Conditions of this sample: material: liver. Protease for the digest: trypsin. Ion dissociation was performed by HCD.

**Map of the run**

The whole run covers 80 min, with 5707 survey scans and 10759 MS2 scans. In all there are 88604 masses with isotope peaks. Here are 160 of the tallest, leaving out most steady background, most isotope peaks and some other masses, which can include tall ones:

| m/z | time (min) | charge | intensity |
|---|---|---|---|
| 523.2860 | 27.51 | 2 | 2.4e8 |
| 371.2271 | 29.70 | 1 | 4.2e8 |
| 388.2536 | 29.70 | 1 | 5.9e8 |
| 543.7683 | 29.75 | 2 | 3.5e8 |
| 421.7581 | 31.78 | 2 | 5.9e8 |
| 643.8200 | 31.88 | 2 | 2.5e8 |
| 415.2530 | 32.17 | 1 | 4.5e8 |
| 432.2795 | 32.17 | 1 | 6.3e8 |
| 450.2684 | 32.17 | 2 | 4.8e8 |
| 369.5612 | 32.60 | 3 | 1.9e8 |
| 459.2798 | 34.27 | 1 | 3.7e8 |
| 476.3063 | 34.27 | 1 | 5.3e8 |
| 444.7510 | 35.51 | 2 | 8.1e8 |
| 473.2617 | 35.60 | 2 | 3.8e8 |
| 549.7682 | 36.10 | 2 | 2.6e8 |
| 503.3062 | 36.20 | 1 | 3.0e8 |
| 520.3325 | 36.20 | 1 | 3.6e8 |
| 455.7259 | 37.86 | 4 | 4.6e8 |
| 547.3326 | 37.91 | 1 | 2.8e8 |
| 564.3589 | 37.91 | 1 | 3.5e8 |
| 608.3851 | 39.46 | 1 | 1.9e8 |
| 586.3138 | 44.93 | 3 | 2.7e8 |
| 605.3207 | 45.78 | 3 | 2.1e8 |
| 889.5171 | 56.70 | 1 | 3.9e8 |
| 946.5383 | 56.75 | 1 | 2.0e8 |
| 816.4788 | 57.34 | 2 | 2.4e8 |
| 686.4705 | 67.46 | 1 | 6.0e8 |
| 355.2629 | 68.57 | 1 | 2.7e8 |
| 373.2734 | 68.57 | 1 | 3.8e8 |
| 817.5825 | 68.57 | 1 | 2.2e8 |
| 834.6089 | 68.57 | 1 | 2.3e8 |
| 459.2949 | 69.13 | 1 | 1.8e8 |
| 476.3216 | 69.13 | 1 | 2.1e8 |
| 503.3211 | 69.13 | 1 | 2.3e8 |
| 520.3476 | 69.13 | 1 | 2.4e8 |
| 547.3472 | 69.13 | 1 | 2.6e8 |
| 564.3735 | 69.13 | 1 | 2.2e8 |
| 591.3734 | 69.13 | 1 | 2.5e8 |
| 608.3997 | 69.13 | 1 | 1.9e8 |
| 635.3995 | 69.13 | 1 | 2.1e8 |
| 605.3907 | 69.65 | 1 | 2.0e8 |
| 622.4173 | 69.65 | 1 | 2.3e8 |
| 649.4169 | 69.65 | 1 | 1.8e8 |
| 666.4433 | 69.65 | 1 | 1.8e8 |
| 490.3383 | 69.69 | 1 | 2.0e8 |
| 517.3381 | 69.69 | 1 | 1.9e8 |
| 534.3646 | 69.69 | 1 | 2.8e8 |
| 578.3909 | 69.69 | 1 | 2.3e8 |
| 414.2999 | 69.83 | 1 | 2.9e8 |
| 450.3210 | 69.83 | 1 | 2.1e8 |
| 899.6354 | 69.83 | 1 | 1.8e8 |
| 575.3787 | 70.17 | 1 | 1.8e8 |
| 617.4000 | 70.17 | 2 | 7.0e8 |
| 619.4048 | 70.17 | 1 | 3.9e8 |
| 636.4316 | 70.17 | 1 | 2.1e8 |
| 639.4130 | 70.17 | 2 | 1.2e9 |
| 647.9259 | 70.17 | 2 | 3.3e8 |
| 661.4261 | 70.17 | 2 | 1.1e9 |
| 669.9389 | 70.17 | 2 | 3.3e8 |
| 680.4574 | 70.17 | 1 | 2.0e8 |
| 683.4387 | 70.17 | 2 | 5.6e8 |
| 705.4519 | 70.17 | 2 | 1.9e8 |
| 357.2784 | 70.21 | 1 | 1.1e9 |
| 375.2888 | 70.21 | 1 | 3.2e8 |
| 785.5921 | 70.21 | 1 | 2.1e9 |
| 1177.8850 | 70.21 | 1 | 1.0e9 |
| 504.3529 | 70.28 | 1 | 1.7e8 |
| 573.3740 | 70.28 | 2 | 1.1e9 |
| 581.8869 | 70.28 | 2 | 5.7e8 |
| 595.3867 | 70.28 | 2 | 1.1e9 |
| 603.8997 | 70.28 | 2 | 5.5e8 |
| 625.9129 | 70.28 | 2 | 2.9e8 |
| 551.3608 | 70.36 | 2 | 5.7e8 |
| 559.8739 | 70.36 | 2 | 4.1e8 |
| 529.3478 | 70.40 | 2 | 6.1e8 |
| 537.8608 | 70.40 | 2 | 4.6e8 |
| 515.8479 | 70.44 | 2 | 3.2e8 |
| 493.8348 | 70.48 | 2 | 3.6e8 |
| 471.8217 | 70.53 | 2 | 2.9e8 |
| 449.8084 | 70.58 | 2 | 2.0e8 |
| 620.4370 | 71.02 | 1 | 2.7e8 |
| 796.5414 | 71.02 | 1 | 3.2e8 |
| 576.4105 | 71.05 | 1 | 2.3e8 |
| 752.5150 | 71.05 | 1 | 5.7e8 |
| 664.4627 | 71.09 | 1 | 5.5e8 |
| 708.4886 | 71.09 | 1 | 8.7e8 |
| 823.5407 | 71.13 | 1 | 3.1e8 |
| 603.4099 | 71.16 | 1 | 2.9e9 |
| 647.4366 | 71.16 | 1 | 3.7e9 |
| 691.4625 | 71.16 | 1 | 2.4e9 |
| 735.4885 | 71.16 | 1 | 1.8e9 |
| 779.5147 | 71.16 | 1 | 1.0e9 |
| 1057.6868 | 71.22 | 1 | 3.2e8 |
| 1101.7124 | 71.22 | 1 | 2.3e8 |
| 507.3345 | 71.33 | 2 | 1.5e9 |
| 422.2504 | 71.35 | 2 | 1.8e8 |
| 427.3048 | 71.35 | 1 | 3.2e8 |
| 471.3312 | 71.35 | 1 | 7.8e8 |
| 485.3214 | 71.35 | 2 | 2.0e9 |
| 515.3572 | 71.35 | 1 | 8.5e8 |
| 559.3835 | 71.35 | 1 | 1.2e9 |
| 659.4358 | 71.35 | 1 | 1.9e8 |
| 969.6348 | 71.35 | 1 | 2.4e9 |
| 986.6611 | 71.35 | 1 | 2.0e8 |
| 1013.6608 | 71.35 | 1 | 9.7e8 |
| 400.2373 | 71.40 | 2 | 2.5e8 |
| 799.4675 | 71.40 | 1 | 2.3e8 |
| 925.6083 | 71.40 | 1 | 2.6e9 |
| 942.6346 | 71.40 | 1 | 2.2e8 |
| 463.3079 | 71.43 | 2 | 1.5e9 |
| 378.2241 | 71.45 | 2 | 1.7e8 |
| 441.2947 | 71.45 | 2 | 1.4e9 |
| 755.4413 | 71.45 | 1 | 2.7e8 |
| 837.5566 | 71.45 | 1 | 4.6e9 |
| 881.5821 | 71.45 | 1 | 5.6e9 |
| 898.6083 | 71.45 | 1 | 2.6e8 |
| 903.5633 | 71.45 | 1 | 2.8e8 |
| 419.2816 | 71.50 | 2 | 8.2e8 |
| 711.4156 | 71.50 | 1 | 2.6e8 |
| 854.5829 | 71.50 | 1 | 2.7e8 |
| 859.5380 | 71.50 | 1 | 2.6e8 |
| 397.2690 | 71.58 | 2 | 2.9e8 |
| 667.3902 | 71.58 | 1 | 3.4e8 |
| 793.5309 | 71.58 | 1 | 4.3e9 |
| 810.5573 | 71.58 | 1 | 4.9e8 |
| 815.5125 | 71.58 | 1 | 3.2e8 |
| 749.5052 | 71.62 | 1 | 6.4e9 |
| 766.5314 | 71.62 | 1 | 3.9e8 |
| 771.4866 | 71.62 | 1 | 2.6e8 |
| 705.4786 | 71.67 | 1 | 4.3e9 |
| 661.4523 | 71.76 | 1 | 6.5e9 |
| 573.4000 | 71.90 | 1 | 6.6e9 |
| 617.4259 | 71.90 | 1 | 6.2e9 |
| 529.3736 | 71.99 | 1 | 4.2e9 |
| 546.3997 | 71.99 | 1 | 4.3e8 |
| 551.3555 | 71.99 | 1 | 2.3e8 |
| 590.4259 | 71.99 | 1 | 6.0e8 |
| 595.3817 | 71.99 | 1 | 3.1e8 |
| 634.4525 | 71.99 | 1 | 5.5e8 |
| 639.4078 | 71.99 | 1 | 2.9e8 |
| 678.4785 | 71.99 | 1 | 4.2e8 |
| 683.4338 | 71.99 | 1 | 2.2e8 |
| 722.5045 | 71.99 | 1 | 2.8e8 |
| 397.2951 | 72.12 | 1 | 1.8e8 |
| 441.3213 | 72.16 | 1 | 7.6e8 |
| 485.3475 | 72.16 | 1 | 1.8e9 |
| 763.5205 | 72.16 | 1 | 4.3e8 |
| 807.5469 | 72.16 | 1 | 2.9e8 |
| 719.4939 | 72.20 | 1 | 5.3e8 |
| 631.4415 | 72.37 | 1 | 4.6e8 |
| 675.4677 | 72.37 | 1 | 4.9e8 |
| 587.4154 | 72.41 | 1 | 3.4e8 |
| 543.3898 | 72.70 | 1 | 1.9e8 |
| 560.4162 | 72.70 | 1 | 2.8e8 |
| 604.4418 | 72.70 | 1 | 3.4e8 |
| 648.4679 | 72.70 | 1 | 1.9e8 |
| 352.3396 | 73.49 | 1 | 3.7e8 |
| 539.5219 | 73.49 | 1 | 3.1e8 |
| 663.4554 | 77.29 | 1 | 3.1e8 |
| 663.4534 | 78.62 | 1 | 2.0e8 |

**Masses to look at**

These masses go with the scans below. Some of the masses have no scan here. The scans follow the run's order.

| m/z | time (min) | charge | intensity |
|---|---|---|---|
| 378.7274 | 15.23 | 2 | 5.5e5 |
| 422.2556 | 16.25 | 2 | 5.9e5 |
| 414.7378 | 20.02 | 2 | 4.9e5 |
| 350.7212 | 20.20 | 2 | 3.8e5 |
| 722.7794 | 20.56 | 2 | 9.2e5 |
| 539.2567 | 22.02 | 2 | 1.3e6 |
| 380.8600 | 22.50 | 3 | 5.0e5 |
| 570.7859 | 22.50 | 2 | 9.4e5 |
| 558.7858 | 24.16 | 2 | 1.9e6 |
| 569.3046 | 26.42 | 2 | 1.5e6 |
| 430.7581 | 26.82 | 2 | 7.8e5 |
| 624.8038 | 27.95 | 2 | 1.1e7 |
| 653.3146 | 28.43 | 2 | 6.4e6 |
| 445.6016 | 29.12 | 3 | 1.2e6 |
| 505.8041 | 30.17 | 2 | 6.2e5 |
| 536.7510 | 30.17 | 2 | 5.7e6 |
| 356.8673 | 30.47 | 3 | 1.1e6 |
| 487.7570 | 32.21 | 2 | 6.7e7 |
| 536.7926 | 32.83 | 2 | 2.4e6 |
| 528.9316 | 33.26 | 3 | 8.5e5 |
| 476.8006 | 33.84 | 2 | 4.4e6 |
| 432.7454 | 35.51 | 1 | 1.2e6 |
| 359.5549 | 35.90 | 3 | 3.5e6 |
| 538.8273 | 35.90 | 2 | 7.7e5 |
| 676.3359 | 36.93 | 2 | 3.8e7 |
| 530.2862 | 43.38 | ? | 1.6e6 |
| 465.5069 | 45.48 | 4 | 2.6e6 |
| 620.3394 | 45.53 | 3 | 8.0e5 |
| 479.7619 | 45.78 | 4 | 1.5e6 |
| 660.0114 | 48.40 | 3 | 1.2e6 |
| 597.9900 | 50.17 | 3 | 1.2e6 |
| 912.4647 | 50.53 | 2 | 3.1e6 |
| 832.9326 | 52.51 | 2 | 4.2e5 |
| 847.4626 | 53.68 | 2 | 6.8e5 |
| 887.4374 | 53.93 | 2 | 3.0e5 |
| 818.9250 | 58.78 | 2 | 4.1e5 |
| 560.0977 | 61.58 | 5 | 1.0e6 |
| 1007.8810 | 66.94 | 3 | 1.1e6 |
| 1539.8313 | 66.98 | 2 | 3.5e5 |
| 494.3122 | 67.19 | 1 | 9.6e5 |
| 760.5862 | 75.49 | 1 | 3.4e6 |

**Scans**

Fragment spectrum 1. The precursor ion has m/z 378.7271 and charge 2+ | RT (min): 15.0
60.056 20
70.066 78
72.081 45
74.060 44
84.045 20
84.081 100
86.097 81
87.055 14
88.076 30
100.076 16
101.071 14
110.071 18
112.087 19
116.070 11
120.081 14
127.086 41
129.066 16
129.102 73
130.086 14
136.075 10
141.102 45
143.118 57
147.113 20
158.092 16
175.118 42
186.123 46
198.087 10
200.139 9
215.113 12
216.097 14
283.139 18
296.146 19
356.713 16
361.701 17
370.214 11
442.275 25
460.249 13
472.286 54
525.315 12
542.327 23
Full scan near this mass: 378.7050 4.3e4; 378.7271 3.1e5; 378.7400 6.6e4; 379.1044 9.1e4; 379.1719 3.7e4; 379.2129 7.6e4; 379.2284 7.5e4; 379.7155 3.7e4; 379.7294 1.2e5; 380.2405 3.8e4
Peptide call: RTGPLGR, low
Ion assignments:
P immonium: 70.066
T immonium: 74.060
L/I immonium: 86.097
R-NH3 immonium: 112.087
y1-NH3: 158.092
y1: 175.118
y2-NH3: 215.113
precursor-NH3²⁺: 370.214
y4: 442.275
b5: 525.315

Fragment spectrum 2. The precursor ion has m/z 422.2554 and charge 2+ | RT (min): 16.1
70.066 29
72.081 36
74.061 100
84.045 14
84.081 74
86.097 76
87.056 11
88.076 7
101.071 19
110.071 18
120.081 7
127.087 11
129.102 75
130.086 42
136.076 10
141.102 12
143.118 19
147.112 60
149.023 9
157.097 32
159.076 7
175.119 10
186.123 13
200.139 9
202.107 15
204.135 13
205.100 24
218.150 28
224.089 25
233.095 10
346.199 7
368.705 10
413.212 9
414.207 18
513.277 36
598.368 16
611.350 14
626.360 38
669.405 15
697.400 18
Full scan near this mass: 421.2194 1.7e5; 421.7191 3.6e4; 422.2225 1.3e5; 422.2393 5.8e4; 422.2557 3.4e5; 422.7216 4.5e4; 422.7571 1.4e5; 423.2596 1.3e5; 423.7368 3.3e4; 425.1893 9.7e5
Peptide call: (cam)-RAEVLAK, low; RAE(cam)VLAK, very low
The doubt is over which residue is modified.
Ion assignments under the best match:
V immonium: 72.081
E-H2O immonium: 84.045
K-NH3 immonium: 84.081
L/I immonium: 86.097
y1-H2O: 129.102
y1-NH3: 130.086
y1: 147.112
y2-H2O: 200.139
y2: 218.150
b3: 414.207
b4: 513.277
a5: 598.368
b5: 626.360
a6: 669.405
b6: 697.400

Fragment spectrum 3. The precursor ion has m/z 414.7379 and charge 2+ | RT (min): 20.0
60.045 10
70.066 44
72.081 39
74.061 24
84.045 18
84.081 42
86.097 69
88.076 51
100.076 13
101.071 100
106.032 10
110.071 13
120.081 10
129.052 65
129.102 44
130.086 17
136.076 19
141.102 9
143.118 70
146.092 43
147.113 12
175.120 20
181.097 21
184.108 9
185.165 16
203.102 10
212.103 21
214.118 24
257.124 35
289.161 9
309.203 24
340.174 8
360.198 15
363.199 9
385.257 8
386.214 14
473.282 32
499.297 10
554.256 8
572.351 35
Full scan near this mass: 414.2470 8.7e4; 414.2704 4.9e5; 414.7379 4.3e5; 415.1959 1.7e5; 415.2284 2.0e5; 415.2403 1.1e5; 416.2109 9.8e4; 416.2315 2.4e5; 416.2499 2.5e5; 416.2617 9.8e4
Peptide call: (cam)-AQVLAGGR, medium
Ion assignments:
V immonium: 72.081
Q-NH3 immonium: 84.045
L/I immonium: 86.097
a1: 101.071
y1: 175.120
b2: 257.124
y3: 289.161
y4: 360.198
y5: 473.282
y6: 572.351

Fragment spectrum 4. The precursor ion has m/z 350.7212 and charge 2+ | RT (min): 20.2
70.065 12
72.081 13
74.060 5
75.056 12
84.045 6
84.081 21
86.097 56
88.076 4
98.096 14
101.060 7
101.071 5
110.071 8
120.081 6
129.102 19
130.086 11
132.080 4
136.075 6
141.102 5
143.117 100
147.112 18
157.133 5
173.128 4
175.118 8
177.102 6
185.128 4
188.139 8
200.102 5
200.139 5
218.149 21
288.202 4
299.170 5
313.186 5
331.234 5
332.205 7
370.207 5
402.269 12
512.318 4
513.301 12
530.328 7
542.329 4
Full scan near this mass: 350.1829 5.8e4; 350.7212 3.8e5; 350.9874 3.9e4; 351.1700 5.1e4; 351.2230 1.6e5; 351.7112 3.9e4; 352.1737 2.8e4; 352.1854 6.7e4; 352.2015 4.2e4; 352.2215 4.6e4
Peptide call: QAVALAK, fairly high
Ion assignments:
V immonium: 72.081
Q-NH3 immonium: 84.045
K-NH3 immonium: 84.081
L/I immonium: 86.097
a1: 101.071
y1-H2O: 129.102
y1-NH3: 130.086
y1: 147.112
b2: 200.102
y2-H2O: 200.139
y2: 218.149
b3: 299.170
y3: 331.234
b4: 370.207
y4: 402.269

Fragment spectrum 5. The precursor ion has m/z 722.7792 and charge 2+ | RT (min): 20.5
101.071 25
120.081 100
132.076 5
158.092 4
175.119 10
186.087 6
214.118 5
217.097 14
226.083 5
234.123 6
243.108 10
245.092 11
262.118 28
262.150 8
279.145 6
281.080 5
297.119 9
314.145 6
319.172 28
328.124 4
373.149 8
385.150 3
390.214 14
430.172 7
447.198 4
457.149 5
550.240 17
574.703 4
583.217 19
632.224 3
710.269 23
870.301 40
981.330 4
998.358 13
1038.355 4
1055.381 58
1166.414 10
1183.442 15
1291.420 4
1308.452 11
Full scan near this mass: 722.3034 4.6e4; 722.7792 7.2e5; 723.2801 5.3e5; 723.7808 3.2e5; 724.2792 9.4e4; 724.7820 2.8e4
Peptide call: FNQGQC(cam)C(cam)C(cam)AGSR, high
Ion assignments:
Q immonium: 101.071
F immonium: 120.081
y1-NH3: 158.092
y1: 175.119
internal QG: 186.087
a2: 234.123
internal NQ: 243.108
b2-NH3: 245.092
b2: 262.118
y2: 262.150
internal QGQ: 314.145
y3: 319.172
b3-NH3: 373.149
b4-NH3: 430.172
b4: 447.198
y5: 550.240
y10-H2O²⁺: 583.217
y6: 710.269
y7: 870.301
y8-NH3: 981.330
y8: 998.358
y9-NH3: 1038.355
y9: 1055.381
y10-NH3: 1166.414
y10: 1183.442

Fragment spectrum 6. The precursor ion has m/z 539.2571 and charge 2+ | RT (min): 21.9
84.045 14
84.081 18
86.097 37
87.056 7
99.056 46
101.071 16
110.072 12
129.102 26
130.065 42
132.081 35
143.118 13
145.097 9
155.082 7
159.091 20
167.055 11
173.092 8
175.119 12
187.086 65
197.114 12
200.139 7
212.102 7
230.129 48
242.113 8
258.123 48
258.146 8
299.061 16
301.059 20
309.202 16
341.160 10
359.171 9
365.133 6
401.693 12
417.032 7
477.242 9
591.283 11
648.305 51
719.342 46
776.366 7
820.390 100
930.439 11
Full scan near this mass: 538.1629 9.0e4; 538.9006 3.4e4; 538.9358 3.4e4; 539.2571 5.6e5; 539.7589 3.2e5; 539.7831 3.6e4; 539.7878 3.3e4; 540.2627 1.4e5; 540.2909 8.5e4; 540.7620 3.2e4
Peptide call: AWTAGNSNTR, high
Ion assignments:
N immonium: 87.056
internal TA-CO: 145.097
internal TA-H2O: 155.082
W immonium: 159.091
internal TA: 173.092
y1: 175.119
a2: 230.129
b2: 258.123
b3-H2O: 341.160
b3: 359.171
y8-H2O²⁺: 401.693
y4: 477.242
y5: 591.283
y6: 648.305
y7: 719.342
y8: 820.390

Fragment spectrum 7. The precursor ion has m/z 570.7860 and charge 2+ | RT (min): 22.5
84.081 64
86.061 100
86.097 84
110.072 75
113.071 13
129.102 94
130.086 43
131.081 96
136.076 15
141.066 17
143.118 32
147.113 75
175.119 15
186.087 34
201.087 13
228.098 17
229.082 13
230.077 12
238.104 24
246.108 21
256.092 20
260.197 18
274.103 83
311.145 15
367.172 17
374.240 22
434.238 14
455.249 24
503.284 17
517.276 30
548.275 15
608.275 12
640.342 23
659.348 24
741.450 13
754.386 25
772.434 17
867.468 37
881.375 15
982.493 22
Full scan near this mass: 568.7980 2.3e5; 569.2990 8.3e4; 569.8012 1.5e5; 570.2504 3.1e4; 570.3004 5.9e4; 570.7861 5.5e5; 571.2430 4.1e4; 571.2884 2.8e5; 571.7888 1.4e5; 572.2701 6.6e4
Peptide call: (cam)-TDLNHENLK, fairly high
Ion assignments:
K-NH3 immonium: 84.081
L/I immonium: 86.097
H immonium: 110.072
y1-H2O: 129.102
y1-NH3: 130.086
a1: 131.081
y1: 147.113
a2: 246.108
b2-H2O: 256.092
y2: 260.197
b2: 274.103
y3: 374.240
y7²⁺: 434.238
y4: 503.284
y5: 640.342
y6: 754.386
y7: 867.468
b7: 881.375
y8: 982.493

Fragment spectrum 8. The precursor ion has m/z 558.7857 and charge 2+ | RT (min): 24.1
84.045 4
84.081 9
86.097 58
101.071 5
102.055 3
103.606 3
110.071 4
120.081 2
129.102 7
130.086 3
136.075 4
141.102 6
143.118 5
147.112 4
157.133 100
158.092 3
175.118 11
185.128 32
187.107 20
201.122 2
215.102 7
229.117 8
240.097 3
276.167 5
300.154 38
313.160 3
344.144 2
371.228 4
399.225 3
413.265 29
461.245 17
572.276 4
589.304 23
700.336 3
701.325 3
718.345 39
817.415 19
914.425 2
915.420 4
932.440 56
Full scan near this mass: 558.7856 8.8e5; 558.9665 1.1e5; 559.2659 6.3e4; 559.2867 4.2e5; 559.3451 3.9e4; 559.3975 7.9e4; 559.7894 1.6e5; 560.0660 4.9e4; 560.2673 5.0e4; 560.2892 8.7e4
Peptide call: AIDVEQGQTR, high
Ion assignments:
E-H2O immonium: 84.045
L/I immonium: 86.097
Q immonium: 101.071
E immonium: 102.055
a2: 157.133
y1-NH3: 158.092
y1: 175.118
b2: 185.128
internal DV-CO: 187.107
internal ID-CO: 201.122
internal DV: 215.102
internal ID: 229.117
y2: 276.167
b3: 300.154
internal DVE: 344.144
a4: 371.228
b4: 399.225
y4: 461.245
y5-NH3: 572.276
y5: 589.304
y6-H2O: 700.336
y6-NH3: 701.325
y6: 718.345
y7: 817.415
y8-H2O: 914.425
y8-NH3: 915.420
y8: 932.440

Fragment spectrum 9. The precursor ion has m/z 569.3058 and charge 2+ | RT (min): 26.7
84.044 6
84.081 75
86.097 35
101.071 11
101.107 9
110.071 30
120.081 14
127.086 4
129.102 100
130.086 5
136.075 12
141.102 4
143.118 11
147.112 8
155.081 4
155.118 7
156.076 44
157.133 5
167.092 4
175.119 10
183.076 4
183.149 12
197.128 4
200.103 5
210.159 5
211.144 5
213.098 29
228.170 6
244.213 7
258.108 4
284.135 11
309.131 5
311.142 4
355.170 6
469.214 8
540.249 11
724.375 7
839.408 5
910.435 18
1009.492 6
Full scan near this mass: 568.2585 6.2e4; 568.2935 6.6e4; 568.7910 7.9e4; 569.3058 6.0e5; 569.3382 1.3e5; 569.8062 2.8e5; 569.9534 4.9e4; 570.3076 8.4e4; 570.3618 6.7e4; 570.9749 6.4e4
Peptide call: KVADALANAAGH, high
Ion assignments:
K-NH3 immonium: 84.081
L/I immonium: 86.097
a1: 101.107
H immonium: 110.071
y1: 156.076
internal AAG: 200.103
b2-H2O: 210.159
b2-NH3: 211.144
y2: 213.098
b2: 228.170
internal ADA: 258.108
y3: 284.135
y4: 355.170
y5: 469.214
y6: 540.249
y8: 724.375
y9: 839.408
y10: 910.435
y11: 1009.492

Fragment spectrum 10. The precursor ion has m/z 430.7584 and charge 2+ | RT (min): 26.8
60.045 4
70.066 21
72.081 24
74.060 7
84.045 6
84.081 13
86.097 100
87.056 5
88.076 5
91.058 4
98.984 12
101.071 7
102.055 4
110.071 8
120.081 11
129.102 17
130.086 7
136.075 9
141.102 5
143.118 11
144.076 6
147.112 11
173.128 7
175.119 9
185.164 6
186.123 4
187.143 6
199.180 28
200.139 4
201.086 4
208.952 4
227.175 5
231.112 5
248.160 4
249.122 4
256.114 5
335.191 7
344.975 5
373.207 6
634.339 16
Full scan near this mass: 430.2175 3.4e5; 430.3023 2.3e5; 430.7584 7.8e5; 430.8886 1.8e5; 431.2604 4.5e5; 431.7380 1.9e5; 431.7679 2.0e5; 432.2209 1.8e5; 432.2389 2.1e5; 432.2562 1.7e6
Peptide call: LIAEVSTK, low
Ion assignments:
S immonium: 60.045
V immonium: 72.081
T immonium: 74.060
E-H2O immonium: 84.045
K-NH3 immonium: 84.081
L/I immonium: 86.097
E immonium: 102.055
y1-H2O: 129.102
y1-NH3: 130.086
y1: 147.112
a2: 199.180
internal AE: 201.086
b2: 227.175
y2: 248.160
y3: 335.191
y6: 634.339

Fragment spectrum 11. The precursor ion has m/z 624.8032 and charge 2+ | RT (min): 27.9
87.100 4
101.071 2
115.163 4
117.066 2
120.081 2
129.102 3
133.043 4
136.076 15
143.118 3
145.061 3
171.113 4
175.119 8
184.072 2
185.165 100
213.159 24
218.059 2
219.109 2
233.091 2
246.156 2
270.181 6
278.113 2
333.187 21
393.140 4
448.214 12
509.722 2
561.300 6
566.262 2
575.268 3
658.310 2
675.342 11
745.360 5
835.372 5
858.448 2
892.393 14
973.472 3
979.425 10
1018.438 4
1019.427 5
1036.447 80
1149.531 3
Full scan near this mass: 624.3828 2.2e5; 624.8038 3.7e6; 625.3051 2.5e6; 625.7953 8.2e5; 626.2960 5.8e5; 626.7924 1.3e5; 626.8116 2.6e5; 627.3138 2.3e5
Peptide call: VIGSGC(cam)NLDSAR, high
Ion assignments:
internal GS-CO: 117.066
C(cam) immonium: 133.043
internal IG-CO: 143.118
internal GS: 145.061
internal IG: 171.113
y1: 175.119
a2: 185.165
b2: 213.159
internal GC(cam): 218.059
y2: 246.156
b3: 270.181
y3: 333.187
y4: 448.214
y10-H2O²⁺: 509.722
y5: 561.300
y11-H2O²⁺: 566.262
y11²⁺: 575.268
y6-NH3: 658.310
y6: 675.342
y7: 835.372
y8: 892.393
y9: 979.425
y10-H2O: 1018.438
y10-NH3: 1019.427
y10: 1036.447
y11: 1149.531

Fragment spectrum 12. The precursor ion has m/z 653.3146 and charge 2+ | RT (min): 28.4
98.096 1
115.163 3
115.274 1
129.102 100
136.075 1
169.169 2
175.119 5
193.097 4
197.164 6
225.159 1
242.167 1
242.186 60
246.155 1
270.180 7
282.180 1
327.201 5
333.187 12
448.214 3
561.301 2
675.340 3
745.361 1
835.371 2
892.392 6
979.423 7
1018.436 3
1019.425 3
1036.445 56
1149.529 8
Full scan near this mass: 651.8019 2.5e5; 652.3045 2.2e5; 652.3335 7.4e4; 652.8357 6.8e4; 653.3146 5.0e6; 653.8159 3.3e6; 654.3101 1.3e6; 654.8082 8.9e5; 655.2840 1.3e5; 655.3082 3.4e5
Relative to scan 11, the neutral mass is about 57.02 Da heavier. The peaks in common include scan 11's y4, y5, y6, y7, y8, y9, y10 and y11. Moved by the same mass: that scan's b2 to 270.180, b3 to 327.201.
Peptide call: (cam)-VIGSGC(cam)NLDSAR, fairly high
Ion assignments:
a1: 129.102
y1: 175.119
a2: 242.186
y2: 246.155
b2: 270.180
b3: 327.201
y3: 333.187
y4: 448.214
y5: 561.301
y6: 675.340
y7: 835.371
y8: 892.392
y9: 979.423
y10-H2O: 1018.436
y10-NH3: 1019.425
y10: 1036.445
y11: 1149.529

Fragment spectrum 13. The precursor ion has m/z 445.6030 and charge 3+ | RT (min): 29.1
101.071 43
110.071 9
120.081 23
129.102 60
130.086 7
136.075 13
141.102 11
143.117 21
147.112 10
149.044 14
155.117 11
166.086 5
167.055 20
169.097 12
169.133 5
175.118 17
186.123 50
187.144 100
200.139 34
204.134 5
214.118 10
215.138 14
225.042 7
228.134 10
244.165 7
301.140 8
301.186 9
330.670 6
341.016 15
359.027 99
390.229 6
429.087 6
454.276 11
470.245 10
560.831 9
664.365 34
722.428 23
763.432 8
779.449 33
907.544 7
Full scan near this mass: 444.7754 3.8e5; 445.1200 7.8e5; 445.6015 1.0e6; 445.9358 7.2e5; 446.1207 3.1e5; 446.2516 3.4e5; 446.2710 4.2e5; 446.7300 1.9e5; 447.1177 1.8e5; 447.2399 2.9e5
Peptide call: TLNVKPLVTH(cam)R, medium
Ion assignments:
H immonium: 110.071
y1: 175.118
a2: 187.144
b2: 215.138
a3: 301.186
y6²⁺: 390.229
y7²⁺: 454.276
y3: 470.245
y9²⁺: 560.831
y6: 779.449
y7: 907.544

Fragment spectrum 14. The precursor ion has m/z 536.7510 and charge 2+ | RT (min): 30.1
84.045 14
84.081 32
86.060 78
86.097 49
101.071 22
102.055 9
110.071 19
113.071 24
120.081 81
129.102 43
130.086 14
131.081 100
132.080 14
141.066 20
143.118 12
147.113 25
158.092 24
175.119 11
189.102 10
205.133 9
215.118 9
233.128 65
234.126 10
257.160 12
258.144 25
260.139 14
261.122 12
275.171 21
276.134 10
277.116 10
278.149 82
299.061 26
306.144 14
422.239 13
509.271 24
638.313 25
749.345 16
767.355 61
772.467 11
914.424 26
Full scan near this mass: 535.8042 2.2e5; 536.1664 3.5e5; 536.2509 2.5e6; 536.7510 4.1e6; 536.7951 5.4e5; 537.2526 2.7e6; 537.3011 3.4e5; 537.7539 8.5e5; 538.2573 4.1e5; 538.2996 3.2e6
Peptide call: (cam)-TFEESFQK, medium
Ion assignments:
E-H2O immonium: 84.045
K-NH3 immonium: 84.081
Q immonium: 101.071
E immonium: 102.055
F immonium: 120.081
y1-H2O: 129.102
y1-NH3: 130.086
a1: 131.081
y1: 147.113
y2-H2O: 257.160
y2-NH3: 258.144
y2: 275.171
internal FQ: 276.134
internal FE: 277.116
a2: 278.149
b2: 306.144
y3: 422.239
y4: 509.271
y5: 638.313
y6-H2O: 749.345
y6: 767.355
y7: 914.424

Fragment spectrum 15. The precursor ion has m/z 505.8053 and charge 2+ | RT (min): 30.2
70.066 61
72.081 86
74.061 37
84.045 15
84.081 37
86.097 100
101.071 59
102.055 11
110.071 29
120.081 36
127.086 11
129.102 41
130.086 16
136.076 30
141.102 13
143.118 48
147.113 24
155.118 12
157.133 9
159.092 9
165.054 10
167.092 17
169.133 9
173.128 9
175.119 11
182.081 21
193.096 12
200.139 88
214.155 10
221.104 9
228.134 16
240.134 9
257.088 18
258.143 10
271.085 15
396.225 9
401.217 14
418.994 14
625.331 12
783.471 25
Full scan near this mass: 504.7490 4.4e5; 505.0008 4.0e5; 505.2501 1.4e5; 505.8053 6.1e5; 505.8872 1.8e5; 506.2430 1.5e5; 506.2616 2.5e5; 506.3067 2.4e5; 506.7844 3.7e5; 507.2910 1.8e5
Peptide call: LAHMRRVK, very low; (cam)-AVGPAAVIQK, very low
The evidence is split between these peptides.
Ion assignments under the best match:
V immonium: 72.081
K-NH3 immonium: 84.081
L/I immonium: 86.097
H immonium: 110.071
y1-H2O: 129.102
y1-NH3: 130.086
y1: 147.113
a2: 157.133

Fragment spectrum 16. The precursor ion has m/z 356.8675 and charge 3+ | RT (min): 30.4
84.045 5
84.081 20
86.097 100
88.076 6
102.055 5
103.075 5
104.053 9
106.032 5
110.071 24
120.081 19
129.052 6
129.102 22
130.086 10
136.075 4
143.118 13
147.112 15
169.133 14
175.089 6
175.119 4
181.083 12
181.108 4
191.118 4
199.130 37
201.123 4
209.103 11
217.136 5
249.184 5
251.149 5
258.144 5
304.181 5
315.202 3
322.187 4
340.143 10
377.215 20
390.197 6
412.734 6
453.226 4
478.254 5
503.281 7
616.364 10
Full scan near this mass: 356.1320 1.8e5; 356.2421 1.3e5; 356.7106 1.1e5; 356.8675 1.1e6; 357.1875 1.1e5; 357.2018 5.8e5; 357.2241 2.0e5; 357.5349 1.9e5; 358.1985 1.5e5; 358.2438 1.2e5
Peptide call: LMAHLINEK, high
Ion assignments:
E-H2O immonium: 84.045
K-NH3 immonium: 84.081
L/I immonium: 86.097
E immonium: 102.055
M immonium: 104.053
H immonium: 110.071
y1-H2O: 129.102
y1-NH3: 130.086
y1: 147.112
internal AH-CO: 181.108
internal AH: 209.103
a2: 217.136
internal HL: 251.149
y2-H2O: 258.144
internal AHL: 322.187
internal MAH: 340.143
y6²⁺: 377.215
y3: 390.197
y7²⁺: 412.734
b4: 453.226
y8²⁺: 478.254
y4: 503.281
y5: 616.364

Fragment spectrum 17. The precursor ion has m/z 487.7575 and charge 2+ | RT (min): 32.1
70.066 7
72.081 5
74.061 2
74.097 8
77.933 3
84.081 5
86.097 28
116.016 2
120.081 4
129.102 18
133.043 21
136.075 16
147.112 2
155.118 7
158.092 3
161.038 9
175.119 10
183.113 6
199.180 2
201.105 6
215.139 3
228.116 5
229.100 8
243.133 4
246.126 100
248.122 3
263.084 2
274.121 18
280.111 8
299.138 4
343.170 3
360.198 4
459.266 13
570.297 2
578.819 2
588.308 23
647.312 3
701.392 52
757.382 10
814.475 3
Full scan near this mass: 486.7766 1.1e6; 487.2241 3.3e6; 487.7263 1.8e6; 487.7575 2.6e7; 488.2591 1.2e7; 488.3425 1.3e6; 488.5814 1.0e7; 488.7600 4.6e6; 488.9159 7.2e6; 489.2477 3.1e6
Peptide call: C(cam)IIEVNAR, high
Ion assignments:
V immonium: 72.081
L/I immonium: 86.097
a1: 133.043
y1-NH3: 158.092
y1: 175.119
internal IE-CO: 215.139
internal IE: 243.133
a2: 246.126
b2: 274.121
y3-NH3: 343.170
y3: 360.198
y4: 459.266
y5-H2O: 570.297
y5: 588.308
y6: 701.392
y7: 814.475

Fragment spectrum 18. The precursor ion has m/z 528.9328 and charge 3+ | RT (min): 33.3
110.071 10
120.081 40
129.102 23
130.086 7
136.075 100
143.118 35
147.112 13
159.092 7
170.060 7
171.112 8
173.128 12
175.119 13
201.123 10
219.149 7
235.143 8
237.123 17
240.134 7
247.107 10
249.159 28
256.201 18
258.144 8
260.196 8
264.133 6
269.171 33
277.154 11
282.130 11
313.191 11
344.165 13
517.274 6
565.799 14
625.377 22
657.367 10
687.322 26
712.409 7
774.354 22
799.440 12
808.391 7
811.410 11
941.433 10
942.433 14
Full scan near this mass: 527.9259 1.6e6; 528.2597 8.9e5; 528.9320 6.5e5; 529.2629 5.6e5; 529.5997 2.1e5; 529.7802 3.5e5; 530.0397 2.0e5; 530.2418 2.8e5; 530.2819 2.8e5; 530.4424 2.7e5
Peptide call: QYYPSFSSPQRPK, high
Ion assignments:
F immonium: 120.081
y1-H2O: 129.102
y1-NH3: 130.086
Y immonium: 136.075
y1: 147.112
a2: 264.133
y5²⁺: 313.191
y9²⁺: 517.274
y10²⁺: 565.799
y5: 625.377
y6: 712.409
y7: 799.440

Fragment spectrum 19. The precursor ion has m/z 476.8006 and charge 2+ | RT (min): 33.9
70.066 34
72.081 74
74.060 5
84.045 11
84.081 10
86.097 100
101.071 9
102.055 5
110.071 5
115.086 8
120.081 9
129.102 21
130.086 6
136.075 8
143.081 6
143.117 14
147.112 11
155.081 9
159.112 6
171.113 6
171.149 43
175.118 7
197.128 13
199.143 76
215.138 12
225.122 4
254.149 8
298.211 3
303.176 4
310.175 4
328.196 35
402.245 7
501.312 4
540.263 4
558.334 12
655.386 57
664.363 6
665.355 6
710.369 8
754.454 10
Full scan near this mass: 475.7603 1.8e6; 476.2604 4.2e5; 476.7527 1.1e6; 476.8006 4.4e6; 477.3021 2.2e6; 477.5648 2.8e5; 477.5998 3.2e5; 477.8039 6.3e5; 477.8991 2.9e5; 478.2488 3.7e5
Peptide call: VVVPGVVGAR, high
Ion assignments:
P immonium: 70.066
V immonium: 72.081
internal PG: 155.081
a2: 171.149
y1: 175.118
internal VP: 197.128
b2: 199.143
internal VPG: 254.149
b3: 298.211
y3: 303.176
y7²⁺: 328.196
y4: 402.245
y5: 501.312
y6: 558.334
y7: 655.386
y8: 754.454

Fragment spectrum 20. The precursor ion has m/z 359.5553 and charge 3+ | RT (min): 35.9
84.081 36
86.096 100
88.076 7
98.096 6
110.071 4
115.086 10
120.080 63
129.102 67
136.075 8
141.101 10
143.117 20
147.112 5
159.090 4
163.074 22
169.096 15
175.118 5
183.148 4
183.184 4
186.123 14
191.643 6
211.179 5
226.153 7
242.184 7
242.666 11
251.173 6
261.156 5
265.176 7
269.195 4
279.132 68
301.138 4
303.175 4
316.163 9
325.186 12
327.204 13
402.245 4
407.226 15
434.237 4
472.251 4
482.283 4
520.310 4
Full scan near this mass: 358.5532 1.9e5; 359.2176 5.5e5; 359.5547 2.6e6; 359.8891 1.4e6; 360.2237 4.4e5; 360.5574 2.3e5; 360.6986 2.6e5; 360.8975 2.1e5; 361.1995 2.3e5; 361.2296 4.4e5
Peptide call: LKPAFIKPY, high
Ion assignments:
K-NH3 immonium: 84.081
L/I immonium: 86.096
F immonium: 120.080
Y immonium: 136.075
internal PA-CO: 141.101
internal PA: 169.096
internal KP: 226.153
b2: 242.184
internal FI: 261.156
y2: 279.132
internal PAF: 316.163
b6-NH3²⁺: 327.204
y3: 407.226
y8²⁺: 482.283
y4: 520.310

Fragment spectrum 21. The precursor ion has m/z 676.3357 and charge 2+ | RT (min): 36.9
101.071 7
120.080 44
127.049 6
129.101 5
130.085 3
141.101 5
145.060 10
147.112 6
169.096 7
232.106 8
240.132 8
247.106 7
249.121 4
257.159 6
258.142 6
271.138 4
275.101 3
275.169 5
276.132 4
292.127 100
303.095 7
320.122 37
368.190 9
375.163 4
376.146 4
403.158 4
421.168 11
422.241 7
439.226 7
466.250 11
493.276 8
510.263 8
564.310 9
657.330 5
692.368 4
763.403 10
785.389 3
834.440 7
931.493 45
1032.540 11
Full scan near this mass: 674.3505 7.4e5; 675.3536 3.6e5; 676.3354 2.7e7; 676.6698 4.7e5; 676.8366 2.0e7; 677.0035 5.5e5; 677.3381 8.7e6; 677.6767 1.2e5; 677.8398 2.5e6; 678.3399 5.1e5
Peptide call: (cam)-DFTPAAQAAFQK, low; D(cam)FTPAAQAAFQK, very low
The doubt is over which residue is modified.
Ion assignments under the best match:
Q immonium: 101.071
F immonium: 120.080
y1-H2O: 129.101
y1-NH3: 130.085
internal PA-CO: 141.101
a1: 145.060
y1: 147.112
internal PA: 169.096
internal PAA: 240.132
internal FT: 249.121
y2-H2O: 257.159
y2-NH3: 258.142
internal AAQ: 271.138
y2: 275.169
internal FQ: 276.132
a2: 292.127
b2: 320.122
internal PAAQ: 368.190
b3-H2O: 403.158
b3: 421.168
y3: 422.241
internal PAAQA: 439.226
y9²⁺: 466.250
y4: 493.276
internal PAAQAA: 510.263
y5: 564.310
y6: 692.368
y7: 763.403
y8: 834.440
y9: 931.493
y10: 1032.540

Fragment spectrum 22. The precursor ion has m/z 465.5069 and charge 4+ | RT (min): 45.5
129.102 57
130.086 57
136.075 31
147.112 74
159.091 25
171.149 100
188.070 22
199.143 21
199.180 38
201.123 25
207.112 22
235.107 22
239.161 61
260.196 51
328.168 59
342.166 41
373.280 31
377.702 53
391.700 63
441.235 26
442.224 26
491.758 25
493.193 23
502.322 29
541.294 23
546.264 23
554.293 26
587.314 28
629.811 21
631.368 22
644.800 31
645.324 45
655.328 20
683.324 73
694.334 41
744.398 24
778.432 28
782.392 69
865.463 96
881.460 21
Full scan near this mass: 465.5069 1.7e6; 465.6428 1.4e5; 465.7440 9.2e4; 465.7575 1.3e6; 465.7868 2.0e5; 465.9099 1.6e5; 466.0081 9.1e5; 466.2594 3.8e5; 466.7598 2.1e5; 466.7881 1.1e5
Peptide call: VVYRPEHISFEELLK, high
Ion assignments:
y1-H2O: 129.102
y1-NH3: 130.086
Y immonium: 136.075
y1: 147.112
a2: 171.149
b2: 199.143
internal IS: 201.123
internal SF-CO: 207.112
internal SF: 235.107
y2: 260.196
y3: 373.280
b7²⁺: 441.235
internal SFEE: 493.193
y4: 502.322
b9²⁺: 541.294
internal YRPE: 546.264
y13³⁺: 554.293
y14³⁺: 587.314
y5: 631.368
b6: 744.398
y6: 778.432
y7: 865.463
b7: 881.460

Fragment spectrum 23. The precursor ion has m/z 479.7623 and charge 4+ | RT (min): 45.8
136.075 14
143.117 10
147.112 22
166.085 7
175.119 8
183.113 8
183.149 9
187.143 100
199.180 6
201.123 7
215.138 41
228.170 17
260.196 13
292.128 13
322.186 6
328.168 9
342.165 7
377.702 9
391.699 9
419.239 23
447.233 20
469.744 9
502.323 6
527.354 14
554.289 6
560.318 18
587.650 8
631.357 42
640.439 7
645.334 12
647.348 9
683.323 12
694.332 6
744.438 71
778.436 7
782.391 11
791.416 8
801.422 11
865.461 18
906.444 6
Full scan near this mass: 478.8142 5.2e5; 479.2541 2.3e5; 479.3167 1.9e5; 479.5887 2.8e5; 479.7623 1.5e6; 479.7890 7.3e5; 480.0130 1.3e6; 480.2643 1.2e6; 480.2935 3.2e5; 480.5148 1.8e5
Relative to scan 22, the neutral mass is about 57.02 Da heavier. The peaks in common include scan 22's y1, y2, y4, y6, y7 and y13³⁺. Shifted by that mass, divided by the ion's charge: that scan's b6 to 801.422, b7²⁺ to 469.744.
Peptide call: (cam)-VVYRPEHISFEELLK, low
Ion assignments:
Y immonium: 136.075
y1: 147.112
internal IS-H2O: 183.113
y3²⁺: 187.143
internal IS: 201.123
a2: 228.170
y2: 260.196
internal VYR: 419.239
b7²⁺: 469.744
y4: 502.323
y13³⁺: 554.289
y6: 778.436
b6: 801.422
y7: 865.461

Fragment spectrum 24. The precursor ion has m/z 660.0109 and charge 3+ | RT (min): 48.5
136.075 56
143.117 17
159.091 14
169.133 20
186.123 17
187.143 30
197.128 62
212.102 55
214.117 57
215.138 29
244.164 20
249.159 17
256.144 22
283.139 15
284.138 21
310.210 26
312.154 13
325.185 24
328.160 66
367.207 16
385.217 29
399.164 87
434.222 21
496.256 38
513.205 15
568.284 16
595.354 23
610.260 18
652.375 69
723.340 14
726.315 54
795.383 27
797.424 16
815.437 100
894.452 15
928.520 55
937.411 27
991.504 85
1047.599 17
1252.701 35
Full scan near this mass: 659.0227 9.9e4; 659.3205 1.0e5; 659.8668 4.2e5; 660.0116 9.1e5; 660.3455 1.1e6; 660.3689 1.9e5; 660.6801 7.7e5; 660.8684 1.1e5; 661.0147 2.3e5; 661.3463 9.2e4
Peptide call: (cam)-VGNPWDPNILYGPLHTK, medium
Ion assignments:
Y immonium: 136.075
W immonium: 159.091
a2: 186.123
internal NP: 212.102
b2: 214.117
internal PW-CO: 256.144
internal PW: 284.138
internal PNI: 325.185
b3: 328.160
y3-H2O: 367.207
y3: 385.217
internal PWD: 399.164
internal NPWD: 513.205
y5: 595.354
internal PWDPN: 610.260
y6: 652.375
internal PWDPNI: 723.340
b6: 726.315
y7-H2O: 797.424
y7: 815.437
y8: 928.520
b8: 937.411
y11: 1252.701

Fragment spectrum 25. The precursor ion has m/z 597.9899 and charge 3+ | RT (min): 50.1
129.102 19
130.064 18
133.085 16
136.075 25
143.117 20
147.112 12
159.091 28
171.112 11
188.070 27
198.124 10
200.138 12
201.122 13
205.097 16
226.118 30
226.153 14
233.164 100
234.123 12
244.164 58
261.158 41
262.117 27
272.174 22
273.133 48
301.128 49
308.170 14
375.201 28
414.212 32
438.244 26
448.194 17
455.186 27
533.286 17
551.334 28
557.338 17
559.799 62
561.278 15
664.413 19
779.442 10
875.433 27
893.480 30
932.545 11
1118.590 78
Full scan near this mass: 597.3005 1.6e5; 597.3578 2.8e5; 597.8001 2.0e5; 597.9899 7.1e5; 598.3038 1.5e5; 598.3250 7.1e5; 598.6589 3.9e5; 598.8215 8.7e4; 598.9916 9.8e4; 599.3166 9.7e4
Peptide call: LFNWIPQNDLLGHPK, high
Ion assignments:
y1-H2O: 129.102
internal LG-CO: 143.117
y1: 147.112
W immonium: 159.091
internal LG: 171.112
internal PQ-CO: 198.124
internal PQ: 226.118
y2-H2O: 226.153
a2: 233.164
internal FN-CO: 234.123
y2: 244.164
b2: 261.158
internal FN: 262.117
internal NW-CO: 273.133
internal NW: 301.128
internal LGH: 308.170
b3: 375.201
internal NWI: 414.212
y4: 438.244
internal FNW: 448.194
internal PQND: 455.186
a4: 533.286
y10²⁺: 559.799
b4: 561.278
y6: 664.413
y7: 779.442
y8: 893.480
y10: 1118.590

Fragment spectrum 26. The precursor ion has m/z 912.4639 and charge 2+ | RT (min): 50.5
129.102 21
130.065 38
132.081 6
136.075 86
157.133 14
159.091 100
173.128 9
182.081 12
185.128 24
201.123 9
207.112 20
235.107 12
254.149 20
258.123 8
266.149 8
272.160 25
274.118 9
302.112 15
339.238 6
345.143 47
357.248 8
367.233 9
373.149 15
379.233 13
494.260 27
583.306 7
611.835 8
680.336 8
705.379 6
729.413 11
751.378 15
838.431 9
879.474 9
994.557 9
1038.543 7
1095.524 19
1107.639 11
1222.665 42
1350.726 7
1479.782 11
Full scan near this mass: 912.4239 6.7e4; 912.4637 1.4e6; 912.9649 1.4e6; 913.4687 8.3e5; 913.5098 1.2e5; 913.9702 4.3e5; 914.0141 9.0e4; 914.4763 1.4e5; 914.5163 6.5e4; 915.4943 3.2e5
Peptide call: LASLSEKPPAIDWAYY, high
Ion assignments:
Y immonium: 136.075
a2: 157.133
W immonium: 159.091
internal SL-CO: 173.128
y1: 182.081
b2: 185.128
internal SL: 201.123
internal AY-CO: 207.112
internal AY: 235.107
b3-H2O: 254.149
internal WA: 258.123
internal PPA: 266.149
b3: 272.160
internal DW-CO: 274.118
internal DW: 302.112
y2: 345.143
b4-H2O: 367.233
internal DWA: 373.149
internal PPAI: 379.233
internal PPAID: 494.260
b6-H2O: 583.306
b12²⁺: 611.835
internal PPAIDW: 680.336
b7: 729.413
b10: 994.557
b11: 1107.639
b12: 1222.665
b14: 1479.782

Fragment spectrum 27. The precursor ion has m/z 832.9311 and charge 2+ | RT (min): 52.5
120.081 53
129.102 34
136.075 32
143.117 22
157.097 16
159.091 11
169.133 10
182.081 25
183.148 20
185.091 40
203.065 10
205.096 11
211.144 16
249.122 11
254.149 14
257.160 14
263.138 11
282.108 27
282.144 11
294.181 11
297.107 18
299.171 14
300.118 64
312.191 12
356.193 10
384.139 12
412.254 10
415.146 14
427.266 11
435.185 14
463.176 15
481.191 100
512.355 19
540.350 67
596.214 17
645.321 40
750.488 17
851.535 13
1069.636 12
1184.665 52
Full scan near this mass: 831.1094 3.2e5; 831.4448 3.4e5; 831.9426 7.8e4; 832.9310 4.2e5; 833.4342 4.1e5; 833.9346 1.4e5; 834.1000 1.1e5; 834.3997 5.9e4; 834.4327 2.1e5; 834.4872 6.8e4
Peptide call: KQGLLPLTFADPSDY, high
Ion assignments:
F immonium: 120.081
Y immonium: 136.075
internal PS-CO: 157.097
y1: 182.081
internal LP-CO: 183.148
internal PS: 185.091
internal SD: 203.065
internal LP: 211.144
internal TF: 249.122
b2: 257.160
internal DPS-H2O: 282.108
internal PLT-H2O: 294.181
y2: 297.107
internal QGL: 299.171
internal DPS: 300.118
internal PLT: 312.191
y3: 384.139
internal QGLL: 412.254
internal DPSD: 415.146
b4: 427.266
internal TFAD: 435.185
y4: 481.191
a5: 512.355
b5: 540.350
y5: 596.214
internal PLTFAD: 645.321
b7: 750.488
b8: 851.535
b10: 1069.636
b11: 1184.665

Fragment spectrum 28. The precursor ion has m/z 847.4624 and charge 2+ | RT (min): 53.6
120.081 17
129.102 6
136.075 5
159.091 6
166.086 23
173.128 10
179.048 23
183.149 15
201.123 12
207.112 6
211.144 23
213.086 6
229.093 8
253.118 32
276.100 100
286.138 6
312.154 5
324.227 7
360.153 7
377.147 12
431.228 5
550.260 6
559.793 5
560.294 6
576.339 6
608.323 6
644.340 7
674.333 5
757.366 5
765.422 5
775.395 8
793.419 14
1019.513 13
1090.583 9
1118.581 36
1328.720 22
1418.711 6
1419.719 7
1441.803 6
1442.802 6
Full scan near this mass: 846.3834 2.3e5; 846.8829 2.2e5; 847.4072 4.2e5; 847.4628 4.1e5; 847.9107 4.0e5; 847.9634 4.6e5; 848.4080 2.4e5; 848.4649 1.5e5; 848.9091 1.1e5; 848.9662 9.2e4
Peptide call: VGEALVSHPEVPLISF, high
Ion assignments:
F immonium: 120.081
a2: 129.102
y1: 166.086
y2: 253.118
b3: 286.138
internal PLI: 324.227
b11²⁺: 559.793
b11²⁺ isotope: 560.294
y5: 576.339
b12²⁺: 608.323
a8: 765.422
b8: 793.419
b10: 1019.513
a11: 1090.583
b11: 1118.581
b13: 1328.720
b14: 1441.803
b14 isotope: 1442.802

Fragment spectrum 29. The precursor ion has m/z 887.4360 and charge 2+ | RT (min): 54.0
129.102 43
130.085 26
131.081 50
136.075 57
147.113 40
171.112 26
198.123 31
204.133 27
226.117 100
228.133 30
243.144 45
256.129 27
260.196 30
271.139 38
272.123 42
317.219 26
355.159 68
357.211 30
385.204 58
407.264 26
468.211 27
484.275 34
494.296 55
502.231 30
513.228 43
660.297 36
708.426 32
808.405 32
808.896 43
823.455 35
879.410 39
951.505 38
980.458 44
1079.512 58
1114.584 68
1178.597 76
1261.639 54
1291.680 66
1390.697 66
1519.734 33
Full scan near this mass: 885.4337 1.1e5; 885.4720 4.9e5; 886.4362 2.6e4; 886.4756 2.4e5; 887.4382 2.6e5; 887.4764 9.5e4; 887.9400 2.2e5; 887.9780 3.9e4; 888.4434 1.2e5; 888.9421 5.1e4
Peptide call: (cam)-TPQEFYQDTLSFLK, fairly high
Ion assignments:
y1-H2O: 129.102
y1-NH3: 130.085
a1: 131.081
Y immonium: 136.075
y1: 147.113
internal PQ-CO: 198.123
internal PQ: 226.117
a2: 228.133
b2: 256.129
y2: 260.196
internal PQE: 355.159
y3: 407.264
y4: 494.296
internal PQEF: 502.231
b4: 513.228
b5: 660.297
y6: 708.426
y13²⁺: 808.405
y7: 823.455
y8: 951.505
y9: 1114.584
y10: 1261.639
y11: 1390.697

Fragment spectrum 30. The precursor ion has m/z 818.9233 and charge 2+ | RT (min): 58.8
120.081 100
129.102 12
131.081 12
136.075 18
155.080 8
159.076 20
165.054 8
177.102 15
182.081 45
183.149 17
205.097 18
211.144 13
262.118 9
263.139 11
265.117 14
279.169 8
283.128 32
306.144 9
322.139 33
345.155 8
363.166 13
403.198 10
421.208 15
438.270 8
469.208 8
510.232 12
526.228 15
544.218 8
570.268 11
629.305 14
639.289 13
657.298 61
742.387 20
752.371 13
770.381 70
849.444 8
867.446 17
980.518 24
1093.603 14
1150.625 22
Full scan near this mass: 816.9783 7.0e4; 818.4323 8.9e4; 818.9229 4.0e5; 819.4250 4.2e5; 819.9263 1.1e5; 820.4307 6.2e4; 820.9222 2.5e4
Peptide call: LSDGHFIPILGFGTY, high
Ion assignments:
F immonium: 120.081
internal GT-CO: 131.081
Y immonium: 136.075
internal GT: 159.076
internal GF-CO: 177.102
y1: 182.081
internal IP-CO: 183.149
internal GF: 205.097
internal IP: 211.144
internal GFG: 262.118
y2-H2O: 265.117
y2: 283.128
internal FGT: 306.144
y3-H2O: 322.139
internal GFGT: 363.166
y4-H2O: 469.208
b5: 510.232
y5-H2O: 526.228
a6: 629.305
b6-H2O: 639.289
b6: 657.298
a7: 742.387
b7-H2O: 752.371
b7: 770.381
y8-H2O: 849.444
b9: 980.518
b10: 1093.603
b11: 1150.625

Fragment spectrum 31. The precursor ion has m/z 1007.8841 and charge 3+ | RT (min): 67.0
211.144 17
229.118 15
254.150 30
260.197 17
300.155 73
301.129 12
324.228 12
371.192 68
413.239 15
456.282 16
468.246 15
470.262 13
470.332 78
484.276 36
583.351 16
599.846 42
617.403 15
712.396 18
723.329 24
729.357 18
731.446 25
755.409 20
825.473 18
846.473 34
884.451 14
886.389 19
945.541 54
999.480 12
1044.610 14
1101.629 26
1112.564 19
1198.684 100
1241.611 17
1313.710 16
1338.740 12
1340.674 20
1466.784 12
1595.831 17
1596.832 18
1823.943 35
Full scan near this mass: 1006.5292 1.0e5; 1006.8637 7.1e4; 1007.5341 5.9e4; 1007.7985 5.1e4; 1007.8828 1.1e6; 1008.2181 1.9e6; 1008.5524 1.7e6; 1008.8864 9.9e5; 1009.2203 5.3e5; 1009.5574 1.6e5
Peptide call: ADIALVELLYHVEELDPGVVDNFPLLK, fairly high
Ion assignments:
internal PL: 211.144
internal DI: 229.118
internal PGV: 254.150
y2: 260.197
b3: 300.155
internal YH: 301.129
internal PLL: 324.228
b4: 371.192
internal DIAL: 413.239
a5: 456.282
internal PGVVD: 468.246
y4: 470.332
b5: 484.276
b6: 583.351
y11²⁺: 599.846
y5: 617.403
y6: 731.446
b8: 825.473
y7: 846.473
y8: 945.541
y9: 1044.610
b10: 1101.629
y11: 1198.684
y12: 1313.710
b13: 1466.784
b14: 1595.831
b14 isotope: 1596.832
b16: 1823.943

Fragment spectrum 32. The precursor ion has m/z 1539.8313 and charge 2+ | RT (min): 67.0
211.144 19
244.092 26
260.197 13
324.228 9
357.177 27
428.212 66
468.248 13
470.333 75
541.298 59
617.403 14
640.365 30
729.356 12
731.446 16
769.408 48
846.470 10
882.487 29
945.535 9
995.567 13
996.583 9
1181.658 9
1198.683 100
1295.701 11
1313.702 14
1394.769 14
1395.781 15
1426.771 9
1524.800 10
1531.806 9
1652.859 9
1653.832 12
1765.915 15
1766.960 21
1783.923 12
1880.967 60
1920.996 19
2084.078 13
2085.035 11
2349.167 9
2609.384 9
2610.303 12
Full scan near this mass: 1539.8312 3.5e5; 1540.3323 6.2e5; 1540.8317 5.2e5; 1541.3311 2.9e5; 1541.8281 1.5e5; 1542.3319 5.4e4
Against scan 31, the neutral mass is about 57.02 Da heavier. Recurring here: scan 31's y2, y4, y5, y6, y7, y8, y11 and y12. Moved by the same mass: scan 31's b3 to 357.177, b4 to 428.212, b5 to 541.298, b6 to 640.365, b8 to 882.487.
Peptide call: (cam)-ADIALVELLYHVEELDPGVVDNFPLLK, medium
Ion assignments:
internal PL: 211.144
b2: 244.092
y2: 260.197
internal PLL: 324.228
b3: 357.177
b4: 428.212
internal PGVVD: 468.248
y4: 470.333
b5: 541.298
y5: 617.403
b6: 640.365
y6: 731.446
b7: 769.408
y7: 846.470
b8: 882.487
y8: 945.535
b9: 995.567
y11-NH3: 1181.658
y11: 1198.683
b11: 1295.701
y12: 1313.702
b12: 1394.769
b12 isotope: 1395.781
y13: 1426.771
b14: 1652.859
b15: 1765.915
y16: 1783.923
b16: 1880.967
y17: 1920.996
y18: 2084.078

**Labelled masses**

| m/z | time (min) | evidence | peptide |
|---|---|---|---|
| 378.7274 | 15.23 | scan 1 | RTGPLGR (uncertain) |
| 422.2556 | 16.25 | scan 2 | (cam)-RAEVLAK (uncertain) |
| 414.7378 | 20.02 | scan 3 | (cam)-AQVLAGGR (uncertain) |
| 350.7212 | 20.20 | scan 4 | QAVALAK |
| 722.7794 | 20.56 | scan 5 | FNQGQC(cam)C(cam)C(cam)AGSR |
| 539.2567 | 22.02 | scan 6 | AWTAGNSNTR |
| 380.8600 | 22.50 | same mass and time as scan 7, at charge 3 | (cam)-TDLNHENLK |
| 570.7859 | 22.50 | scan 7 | (cam)-TDLNHENLK |
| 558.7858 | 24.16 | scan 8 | AIDVEQGQTR |
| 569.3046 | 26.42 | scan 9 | KVADALANAAGH |
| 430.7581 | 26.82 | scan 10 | LIAEVSTK (uncertain) |
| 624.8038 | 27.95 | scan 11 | VIGSGC(cam)NLDSAR |
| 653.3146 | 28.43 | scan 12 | (cam)-VIGSGC(cam)NLDSAR |
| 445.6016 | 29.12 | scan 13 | TLNVKPLVTH(cam)R (uncertain) |
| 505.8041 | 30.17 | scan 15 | LAHMRRVK (only a guess) |
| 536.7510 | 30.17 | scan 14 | (cam)-TFEESFQK (uncertain) |
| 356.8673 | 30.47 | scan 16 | LMAHLINEK |
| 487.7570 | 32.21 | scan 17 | C(cam)IIEVNAR |
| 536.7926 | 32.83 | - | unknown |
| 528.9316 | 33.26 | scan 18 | QYYPSFSSPQRPK |
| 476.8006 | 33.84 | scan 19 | VVVPGVVGAR |
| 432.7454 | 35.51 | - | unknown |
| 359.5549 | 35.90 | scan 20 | LKPAFIKPY |
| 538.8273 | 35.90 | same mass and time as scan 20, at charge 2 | LKPAFIKPY |
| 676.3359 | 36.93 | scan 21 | (cam)-DFTPAAQAAFQK (uncertain) |
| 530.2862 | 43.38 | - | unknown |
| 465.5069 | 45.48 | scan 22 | VVYRPEHISFEELLK |
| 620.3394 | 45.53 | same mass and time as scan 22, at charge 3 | VVYRPEHISFEELLK |
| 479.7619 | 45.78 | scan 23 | (cam)-VVYRPEHISFEELLK (uncertain) |
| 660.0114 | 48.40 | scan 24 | (cam)-VGNPWDPNILYGPLHTK (uncertain) |
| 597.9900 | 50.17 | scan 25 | LFNWIPQNDLLGHPK |
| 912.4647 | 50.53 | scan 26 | LASLSEKPPAIDWAYY |
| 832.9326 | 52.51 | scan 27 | KQGLLPLTFADPSDY |
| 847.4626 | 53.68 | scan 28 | VGEALVSHPEVPLISF |
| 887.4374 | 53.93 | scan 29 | (cam)-TPQEFYQDTLSFLK |
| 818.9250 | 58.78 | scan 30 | LSDGHFIPILGFGTY |
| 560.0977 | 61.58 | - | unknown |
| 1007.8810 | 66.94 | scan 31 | ADIALVELLYHVEELDPGVVDNFPLLK |
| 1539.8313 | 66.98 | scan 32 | (cam)-ADIALVELLYHVEELDPGVVDNFPLLK (uncertain) |
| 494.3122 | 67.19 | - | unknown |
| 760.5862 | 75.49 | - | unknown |